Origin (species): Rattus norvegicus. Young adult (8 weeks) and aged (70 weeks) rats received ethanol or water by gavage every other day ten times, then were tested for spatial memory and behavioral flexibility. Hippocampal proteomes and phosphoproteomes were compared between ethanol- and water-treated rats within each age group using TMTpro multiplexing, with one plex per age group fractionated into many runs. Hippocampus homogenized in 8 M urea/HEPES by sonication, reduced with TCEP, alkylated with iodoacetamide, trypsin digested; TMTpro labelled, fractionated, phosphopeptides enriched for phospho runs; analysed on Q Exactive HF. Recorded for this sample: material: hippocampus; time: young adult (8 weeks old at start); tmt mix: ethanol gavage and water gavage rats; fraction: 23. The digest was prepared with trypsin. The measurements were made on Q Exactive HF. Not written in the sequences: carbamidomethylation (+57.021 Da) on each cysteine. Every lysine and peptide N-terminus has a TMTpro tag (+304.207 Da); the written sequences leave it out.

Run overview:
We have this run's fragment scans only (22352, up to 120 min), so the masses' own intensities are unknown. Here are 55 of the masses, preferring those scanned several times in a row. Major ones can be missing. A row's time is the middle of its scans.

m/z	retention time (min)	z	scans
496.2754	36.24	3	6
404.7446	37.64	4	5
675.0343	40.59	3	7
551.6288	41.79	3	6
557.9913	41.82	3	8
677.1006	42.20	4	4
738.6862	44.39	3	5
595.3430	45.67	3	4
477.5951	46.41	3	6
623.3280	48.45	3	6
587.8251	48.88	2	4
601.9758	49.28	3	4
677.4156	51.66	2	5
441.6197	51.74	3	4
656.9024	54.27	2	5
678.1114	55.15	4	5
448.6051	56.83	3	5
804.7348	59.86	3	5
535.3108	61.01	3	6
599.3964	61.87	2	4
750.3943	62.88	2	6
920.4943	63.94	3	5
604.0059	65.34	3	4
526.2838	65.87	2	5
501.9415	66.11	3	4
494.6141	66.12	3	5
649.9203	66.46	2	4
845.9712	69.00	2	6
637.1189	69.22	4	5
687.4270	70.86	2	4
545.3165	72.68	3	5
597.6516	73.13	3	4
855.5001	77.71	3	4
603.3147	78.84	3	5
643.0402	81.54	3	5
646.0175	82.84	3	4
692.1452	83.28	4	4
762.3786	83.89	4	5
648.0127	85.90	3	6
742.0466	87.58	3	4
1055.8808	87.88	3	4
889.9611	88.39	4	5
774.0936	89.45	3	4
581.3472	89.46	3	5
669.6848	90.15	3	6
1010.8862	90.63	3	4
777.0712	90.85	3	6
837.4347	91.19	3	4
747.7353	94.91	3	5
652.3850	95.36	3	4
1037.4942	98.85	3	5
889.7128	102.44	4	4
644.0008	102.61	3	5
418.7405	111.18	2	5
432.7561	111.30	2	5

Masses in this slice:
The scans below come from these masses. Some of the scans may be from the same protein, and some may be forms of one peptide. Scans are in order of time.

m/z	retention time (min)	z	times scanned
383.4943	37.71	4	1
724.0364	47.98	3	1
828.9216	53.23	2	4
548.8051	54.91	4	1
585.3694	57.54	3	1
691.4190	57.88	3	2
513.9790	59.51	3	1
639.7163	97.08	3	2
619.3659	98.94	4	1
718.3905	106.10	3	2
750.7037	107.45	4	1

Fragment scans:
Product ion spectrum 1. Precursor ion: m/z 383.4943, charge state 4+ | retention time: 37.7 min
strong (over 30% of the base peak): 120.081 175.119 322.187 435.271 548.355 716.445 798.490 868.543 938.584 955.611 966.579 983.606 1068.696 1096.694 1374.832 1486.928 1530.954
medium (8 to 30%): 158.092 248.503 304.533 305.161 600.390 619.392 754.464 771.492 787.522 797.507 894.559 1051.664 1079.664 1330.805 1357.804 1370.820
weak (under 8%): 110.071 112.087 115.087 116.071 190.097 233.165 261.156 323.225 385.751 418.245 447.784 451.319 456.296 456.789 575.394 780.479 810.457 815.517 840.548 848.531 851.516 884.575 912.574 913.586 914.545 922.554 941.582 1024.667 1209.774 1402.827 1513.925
Top hit: RRPTPALLFR
Confidence: 99%
Annotated peaks: y1 +R at 175.12; y2 +F at 322.19; y3 +L at 435.27; y4 +L at 548.36; y5 +A at 619.39; y6 +P at 716.45; y8 +PT at 914.55; b4 at 815.52; b5 +P at 912.57; b5++ at 456.79; b6 +A at 983.61; b7 +L at 1096.69; b8 +L at 1209.77; y1-NH3 at 158.09; y2-NH3 at 305.16; y3-NH3 at 418.25; b2-NH3 at 600.39; b4-H2O at 797.51; b4-NH3 at 798.49; b5-H2O at 894.56; b5-H2O++ at 447.78; b6-NH3 at 966.58; b7-NH3 at 1079.66; a4 at 787.52; a5 at 884.58; a6 at 955.61; a7 at 1068.70; parent at 1530.95; imm(R-NH3) at 112.09; imm(F) at 120.08

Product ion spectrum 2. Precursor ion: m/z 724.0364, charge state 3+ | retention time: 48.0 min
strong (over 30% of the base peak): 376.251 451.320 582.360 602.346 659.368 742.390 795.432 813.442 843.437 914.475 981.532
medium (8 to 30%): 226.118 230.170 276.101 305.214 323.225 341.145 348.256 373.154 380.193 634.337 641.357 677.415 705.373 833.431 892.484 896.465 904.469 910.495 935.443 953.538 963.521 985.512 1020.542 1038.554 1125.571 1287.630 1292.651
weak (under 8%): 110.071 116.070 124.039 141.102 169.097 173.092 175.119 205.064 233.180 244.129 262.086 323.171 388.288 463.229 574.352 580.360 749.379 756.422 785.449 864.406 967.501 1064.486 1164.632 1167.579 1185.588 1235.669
Top hit: APEGPGPAGM(ox)AATCMK
Confidence: 99%
Annotated peaks: y1 +K at 451.32; y2 +M at 582.36; y3 +C at 742.39; y4 +T at 843.44; y5 +A at 914.48; y6 +A at 985.51; b1 +A at 376.25; b3 +PE at 602.35; b4 +G at 659.37; b5 +P at 756.42; b6 +G at 813.44; b7 +P at 910.50; b8 +A at 981.53; b9 +G at 1038.55; b10 +M(ox) at 1185.59; y5-H2O at 896.47; y6-H2O at 967.50; y8-CH4SO at 1125.57; b4-H2O at 641.36; b6-H2O at 795.43; b7-H2O at 892.48; b8-H2O at 963.52; b9-H2O at 1020.54; b10-H2O at 1167.58; a1 at 348.26; a3 at 574.35; a6 at 785.45; a8 at 953.54; int. PA-CO at 141.10; int. PA at 169.10; int. AT at 173.09; int. GM(ox) at 205.06; int. GPA at 226.12; int. AAT at 244.13; int. TC at 262.09; int. AGM(ox) at 276.10; int. PGPA at 323.17; int. EGPG at 341.15; int. PAGM(ox) at 373.15; int. PGPAG at 380.19; intact tag at 305.21

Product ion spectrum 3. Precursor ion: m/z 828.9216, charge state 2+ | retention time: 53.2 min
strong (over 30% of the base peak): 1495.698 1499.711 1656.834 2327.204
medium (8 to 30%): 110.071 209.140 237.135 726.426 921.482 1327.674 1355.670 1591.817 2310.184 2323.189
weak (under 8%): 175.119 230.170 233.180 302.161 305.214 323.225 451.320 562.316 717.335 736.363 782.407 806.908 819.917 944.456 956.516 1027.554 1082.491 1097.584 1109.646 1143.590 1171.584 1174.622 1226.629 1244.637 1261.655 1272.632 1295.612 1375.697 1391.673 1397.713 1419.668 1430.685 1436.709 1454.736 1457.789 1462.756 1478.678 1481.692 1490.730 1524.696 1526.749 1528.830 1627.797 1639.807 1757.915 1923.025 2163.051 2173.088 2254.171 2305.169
Top hit: GCVDNMTLTVSR
Confidence: 90%
Annotated peaks: y1 +R at 175.12; y8 at 921.48; y11 +CVD at 1295.61; b4 at 736.36; b7 +NMT at 1082.49; parent-H2O++ at 819.92; parent at 1656.83; intact tag at 305.21

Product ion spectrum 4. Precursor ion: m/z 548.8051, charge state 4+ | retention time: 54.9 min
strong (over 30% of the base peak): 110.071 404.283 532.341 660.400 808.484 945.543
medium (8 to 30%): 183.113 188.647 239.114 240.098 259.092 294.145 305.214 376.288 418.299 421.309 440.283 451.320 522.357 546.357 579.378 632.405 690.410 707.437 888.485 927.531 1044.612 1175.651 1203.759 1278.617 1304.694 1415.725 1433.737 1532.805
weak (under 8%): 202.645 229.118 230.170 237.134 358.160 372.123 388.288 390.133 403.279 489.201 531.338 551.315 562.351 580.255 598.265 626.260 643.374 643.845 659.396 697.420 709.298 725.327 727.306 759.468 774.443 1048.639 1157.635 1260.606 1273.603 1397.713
Top hit: VQQVEEMVHTQQK
Confidence: 99%
Annotated peaks: y1 +K at 451.32; y2 +Q at 579.38; y3 +Q at 707.44; y4 +T at 808.48; y5 +H at 945.54; y6 +V at 1044.61; y7 +M at 1175.65; y8 +E at 1304.69; y9 +E at 1433.74; y10 +V at 1532.81; b1 +V at 404.28; b2 +Q at 532.34; b3 +Q at 660.40; b4 +V at 759.47; y2-NH3 at 562.35; y3-NH3 at 690.41; y5-H2O at 927.53; y7-H2O at 1157.64; y8-H2O++ at 643.85; y9-H2O at 1415.73; b3-NH3 at 643.37; a1 at 376.29; a3 at 632.41; int. VE at 229.12; int. VH at 237.13; int. HT at 239.11; int. EE at 259.09; int. VEE at 358.16; int. EEM-H2O at 372.12; int. EEM at 390.13; int. VEEM at 489.20; imm(H) at 110.07; intact tag at 305.21

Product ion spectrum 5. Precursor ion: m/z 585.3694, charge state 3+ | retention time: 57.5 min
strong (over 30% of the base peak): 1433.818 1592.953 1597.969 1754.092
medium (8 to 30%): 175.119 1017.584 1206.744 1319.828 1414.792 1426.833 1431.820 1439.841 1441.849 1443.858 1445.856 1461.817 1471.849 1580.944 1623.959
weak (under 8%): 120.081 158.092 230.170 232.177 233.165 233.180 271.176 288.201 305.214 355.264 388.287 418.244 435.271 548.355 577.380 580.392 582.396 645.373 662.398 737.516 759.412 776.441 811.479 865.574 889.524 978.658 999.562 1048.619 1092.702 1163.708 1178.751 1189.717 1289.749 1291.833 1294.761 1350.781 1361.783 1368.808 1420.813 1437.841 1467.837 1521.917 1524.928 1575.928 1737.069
Top hit: KQINNIFLR
Confidence: 99%
Annotated peaks: y1 +R at 175.12; y2 +L at 288.20; y3 +F at 435.27; y4 +I at 548.36; y5 +N at 662.40; y6 +N at 776.44; y7 +I at 889.52; y8 +Q at 1017.58; b1 +K at 737.52; b2 +Q at 865.57; b3 +I at 978.66; b4 +N at 1092.70; b5 +N at 1206.74; b6 +I at 1319.83; y1-NH3 at 158.09; y2-NH3 at 271.18; y3-NH3 at 418.24; y5-NH3 at 645.37; y6-NH3 at 759.41; b5-NH3 at 1189.72; a5 at 1178.75; a6 at 1291.83; parent at 1754.09; imm(F) at 120.08; intact tag at 305.21

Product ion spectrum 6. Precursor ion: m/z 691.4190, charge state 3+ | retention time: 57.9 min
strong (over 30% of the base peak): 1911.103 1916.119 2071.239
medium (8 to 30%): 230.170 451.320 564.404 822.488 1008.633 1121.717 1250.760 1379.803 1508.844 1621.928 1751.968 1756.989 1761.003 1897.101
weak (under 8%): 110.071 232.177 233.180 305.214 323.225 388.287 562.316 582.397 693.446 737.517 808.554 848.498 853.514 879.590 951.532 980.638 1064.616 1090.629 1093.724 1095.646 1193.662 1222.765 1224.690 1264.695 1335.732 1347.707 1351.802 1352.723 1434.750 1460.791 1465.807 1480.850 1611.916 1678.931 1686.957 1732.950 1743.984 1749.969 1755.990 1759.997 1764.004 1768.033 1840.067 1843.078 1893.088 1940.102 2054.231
Top hit: KAAELEEELK
Confidence: 99%
Annotated peaks: y1 +K at 451.32; y2 +L at 564.40; y3 +E at 693.45; y4 +E at 822.49; y5 +E at 951.53; y6 +L at 1064.62; y7 +E at 1193.66; y8 +A at 1264.70; y9 +A at 1335.73; b1 +K at 737.52; b2 +A at 808.55; b3 +A at 879.59; b4 +E at 1008.63; b5 +L at 1121.72; b6 +E at 1250.76; b7 +E at 1379.80; b8 +E at 1508.84; b9 +L at 1621.93; a4 at 980.64; a5 at 1093.72; a6 at 1222.77; a7 at 1351.80; a8 at 1480.85; intact tag at 305.21

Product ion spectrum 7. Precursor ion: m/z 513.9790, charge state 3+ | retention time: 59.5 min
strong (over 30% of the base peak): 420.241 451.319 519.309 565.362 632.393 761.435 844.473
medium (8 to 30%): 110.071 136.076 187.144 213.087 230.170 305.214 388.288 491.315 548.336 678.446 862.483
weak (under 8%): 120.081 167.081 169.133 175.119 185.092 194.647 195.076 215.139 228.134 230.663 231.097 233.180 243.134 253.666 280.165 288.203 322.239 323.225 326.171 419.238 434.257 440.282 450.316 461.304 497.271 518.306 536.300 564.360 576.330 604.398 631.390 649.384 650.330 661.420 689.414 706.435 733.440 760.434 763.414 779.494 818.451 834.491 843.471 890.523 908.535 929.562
Top hit: DVIETINK
Confidence: 99%
Annotated peaks: y1 +K at 451.32; y2 +N at 565.36; y3 +I at 678.45; y4 +T at 779.49; y5 +E at 908.54; b1 +D at 420.24; b2 +V at 519.31; b3 +I at 632.39; b4 +E at 761.44; b5 +T at 862.48; y2-NH3 at 548.34; y3-NH3 at 661.42; y5-H2O at 890.52; b5-H2O at 844.47; a2 at 491.32; a3 at 604.40; a4 at 733.44; a5 at 834.49; int. TI-CO at 187.14; int. ET-H2O at 213.09; int. TI at 215.14; int. IN at 228.13; int. ET at 231.10; int. IE at 243.13; intact tag at 305.21

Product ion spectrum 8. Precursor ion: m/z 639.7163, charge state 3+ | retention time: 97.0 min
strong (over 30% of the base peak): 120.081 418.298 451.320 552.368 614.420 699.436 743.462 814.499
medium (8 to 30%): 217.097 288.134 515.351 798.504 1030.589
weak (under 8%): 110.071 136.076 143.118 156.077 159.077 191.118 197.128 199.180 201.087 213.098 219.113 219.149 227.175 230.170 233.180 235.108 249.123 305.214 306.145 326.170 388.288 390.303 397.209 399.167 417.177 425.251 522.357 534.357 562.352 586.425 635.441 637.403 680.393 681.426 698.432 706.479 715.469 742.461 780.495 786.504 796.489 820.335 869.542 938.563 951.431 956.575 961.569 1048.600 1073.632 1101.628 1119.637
Top hit: LPVEAFSAVFTK
Confidence: 99%
Annotated peaks: y1 +K at 451.32; y2 +T at 552.37; y3 +F at 699.44; y4 +V at 798.50; y5 +A at 869.54; y6 +S at 956.58; b1 +L at 418.30; b2 +P at 515.35; b3 +V at 614.42; b4 +E at 743.46; b5 +A at 814.50; b6 +F at 961.57; b7 +S at 1048.60; b8 +A at 1119.64; y2-H2O at 534.36; y3-H2O at 681.43; y4-H2O at 780.50; y6-H2O at 938.56; b5-H2O at 796.49; b7-H2O at 1030.59; b8-H2O at 1101.63; a1 at 390.30; a3 at 586.43; a4 at 715.47; a5 at 786.50; int. SA at 159.08; int. AF-CO at 191.12; int. PV at 197.13; int. EA at 201.09; int. FS-H2O at 217.10; int. AF at 219.11; int. FS at 235.11; int. FT at 249.12; int. AFS-H2O at 288.13; int. AFS at 306.15; int. PVE at 326.17; int. PVEA at 397.21; imm(F) at 120.08; intact tag at 305.21

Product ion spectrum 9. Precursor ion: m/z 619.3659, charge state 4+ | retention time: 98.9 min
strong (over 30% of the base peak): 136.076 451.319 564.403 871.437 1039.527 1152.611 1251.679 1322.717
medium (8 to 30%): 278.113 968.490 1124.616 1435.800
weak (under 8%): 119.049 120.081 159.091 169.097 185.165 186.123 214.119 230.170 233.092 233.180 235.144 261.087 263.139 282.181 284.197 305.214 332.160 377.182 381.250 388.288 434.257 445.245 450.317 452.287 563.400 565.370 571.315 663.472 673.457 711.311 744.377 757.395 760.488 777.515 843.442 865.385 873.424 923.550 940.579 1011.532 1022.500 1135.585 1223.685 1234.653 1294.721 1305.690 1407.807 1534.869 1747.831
Top hit: EHWNPAIVALVYNVLK
Confidence: 99%
Annotated peaks: y1 +K at 451.32; y2 +L at 564.40; y3 +V at 663.47; y4 +N at 777.52; y5 +Y at 940.58; b1 +E at 434.26; b2 +H at 571.32; b3 +W at 757.40; b4 +N at 871.44; b5 +P at 968.49; b6 +A at 1039.53; b7 +I at 1152.61; b8 +V at 1251.68; b9 +A at 1322.72; b10 +L at 1435.80; b11 +V at 1534.87; y4-NH3 at 760.49; y5-NH3 at 923.55; b6-NH3 at 1022.50; b7-NH3 at 1135.59; b8-NH3 at 1234.65; b9-NH3 at 1305.69; a4 at 843.44; a6 at 1011.53; a7 at 1124.62; a8 at 1223.69; a9 at 1294.72; a10 at 1407.81; int. PA at 169.10; int. NV-CO at 186.12; int. NV at 214.12; int. VY-CO at 235.14; int. VY at 263.14; int. YN at 278.11; int. PAI at 282.18; int. AIV at 284.20; int. VYN at 377.18; int. PAIV at 381.25; int. PAIVA at 452.29; int. PAIVAL at 565.37; imm(Y) at 136.08; imm(W) at 159.09; intact tag at 305.21

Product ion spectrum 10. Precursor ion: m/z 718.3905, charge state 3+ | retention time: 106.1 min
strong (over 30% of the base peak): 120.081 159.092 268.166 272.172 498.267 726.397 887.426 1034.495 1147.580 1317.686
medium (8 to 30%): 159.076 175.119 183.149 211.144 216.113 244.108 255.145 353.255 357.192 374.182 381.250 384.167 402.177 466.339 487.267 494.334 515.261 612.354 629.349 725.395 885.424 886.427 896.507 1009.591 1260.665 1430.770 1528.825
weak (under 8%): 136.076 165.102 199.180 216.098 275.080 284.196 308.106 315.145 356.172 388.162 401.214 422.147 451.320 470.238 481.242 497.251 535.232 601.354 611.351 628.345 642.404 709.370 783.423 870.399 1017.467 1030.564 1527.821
Top hit: NDLRTYRGCLLASGPR
Confidence: 60%
Close rivals: something unlisted [40%]
Annotated peaks: y1 +R at 175.12; y2 +P at 272.17; y3++ +G at 165.10; y5 +AS at 487.27; b7++ at 612.35; y2-NH3 at 255.15; y5-NH3 at 470.24; b3-H2O at 629.35; imm(Y) at 136.08

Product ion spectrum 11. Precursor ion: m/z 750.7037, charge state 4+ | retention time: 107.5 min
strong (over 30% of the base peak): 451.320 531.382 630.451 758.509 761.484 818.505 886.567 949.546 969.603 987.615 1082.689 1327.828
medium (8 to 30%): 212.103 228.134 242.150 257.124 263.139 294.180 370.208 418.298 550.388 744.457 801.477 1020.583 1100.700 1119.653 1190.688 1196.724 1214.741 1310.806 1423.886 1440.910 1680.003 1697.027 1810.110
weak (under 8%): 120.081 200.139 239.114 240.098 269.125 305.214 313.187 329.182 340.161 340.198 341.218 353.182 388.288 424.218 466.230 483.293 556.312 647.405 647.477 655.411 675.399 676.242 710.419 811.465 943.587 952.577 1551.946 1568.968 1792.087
Top hit: ILVQQTLNILQQLAVAMGPNVK
Confidence: 99%
Annotated peaks: y1 +K at 451.32; y2 +V at 550.39; y4 +PN at 761.48; y5 +G at 818.51; y6 +M at 949.55; y7 +A at 1020.58; y8 +V at 1119.65; y9 +A at 1190.69; b1 +I at 418.30; b2 +L at 531.38; b3 +V at 630.45; b4 +Q at 758.51; b5 +Q at 886.57; b6 +T at 987.62; b7 +L at 1100.70; b8 +N at 1214.74; b9 +I at 1327.83; b10 +L at 1440.91; b11 +Q at 1568.97; b12 +Q at 1697.03; b13 +L at 1810.11; y3-NH3 at 647.41; y4-NH3 at 744.46; y5-NH3 at 801.48; b6-H2O at 969.60; b7-H2O at 1082.69; b8-H2O at 1196.72; b9-NH3 at 1310.81; b10-NH3 at 1423.89; b11-NH3 at 1551.95; b12-NH3 at 1680.00; b13-H2O at 1792.09; int. VQ-CO at 200.14; int. PN at 212.10; int. VQ at 228.13; int. LQ at 242.15; int. QQ at 257.12; int. GPN at 269.13; int. QLA at 313.19; int. TLN at 329.18; int. LVQ at 341.22; int. LQQ at 370.21; int. ILQQ at 483.29; intact tag at 305.21

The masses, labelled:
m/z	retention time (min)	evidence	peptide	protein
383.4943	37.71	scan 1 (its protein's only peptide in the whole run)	RRPTPALLFR	Ppp1r1b (rests on one peptide)
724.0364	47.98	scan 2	APEGPGPAGM(ox)AATCMK	Plch2
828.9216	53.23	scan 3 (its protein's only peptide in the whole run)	GCVDNMTLTVSR	Pdlim1 (rests on one peptide)
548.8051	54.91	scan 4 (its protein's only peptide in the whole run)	VQQVEEMVHTQQK	Palmd (rests on one peptide)
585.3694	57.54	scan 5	KQINNIFLR	Ppp2r5e
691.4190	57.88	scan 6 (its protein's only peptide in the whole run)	KAAELEEELK	Ppp1r12c (rests on one peptide)
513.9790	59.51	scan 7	DVIETINK	Plch2
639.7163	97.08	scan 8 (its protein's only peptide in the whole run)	LPVEAFSAVFTK	Pnpla6 (rests on one peptide)
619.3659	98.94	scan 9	EHWNPAIVALVYNVLK	Ppp2r5e
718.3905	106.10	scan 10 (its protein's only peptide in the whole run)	NDLRTYRGCLLASGPR (uncertain)	RCG38360, isoform CRA_c (A6KTP9), if the peptide is right (rests on one peptide)
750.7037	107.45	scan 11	ILVQQTLNILQQLAVAMGPNVK	Ckap5

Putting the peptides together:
- Scans 2 and 7: 2 peptides of Phosphoinositide phospholipase C (Plch2, A0A8I6GE85). These scans cover residues 477-484 and 1094-1109 of its 1243 residues.
- Scans 5 and 9: 2 peptides of Serine/threonine-protein phosphatase 2A 56 kDa regulatory subunit (Ppp2r5e, A0ABK0LBC2). These scans cover residues 219-227 and 397-412 of its 496 residues.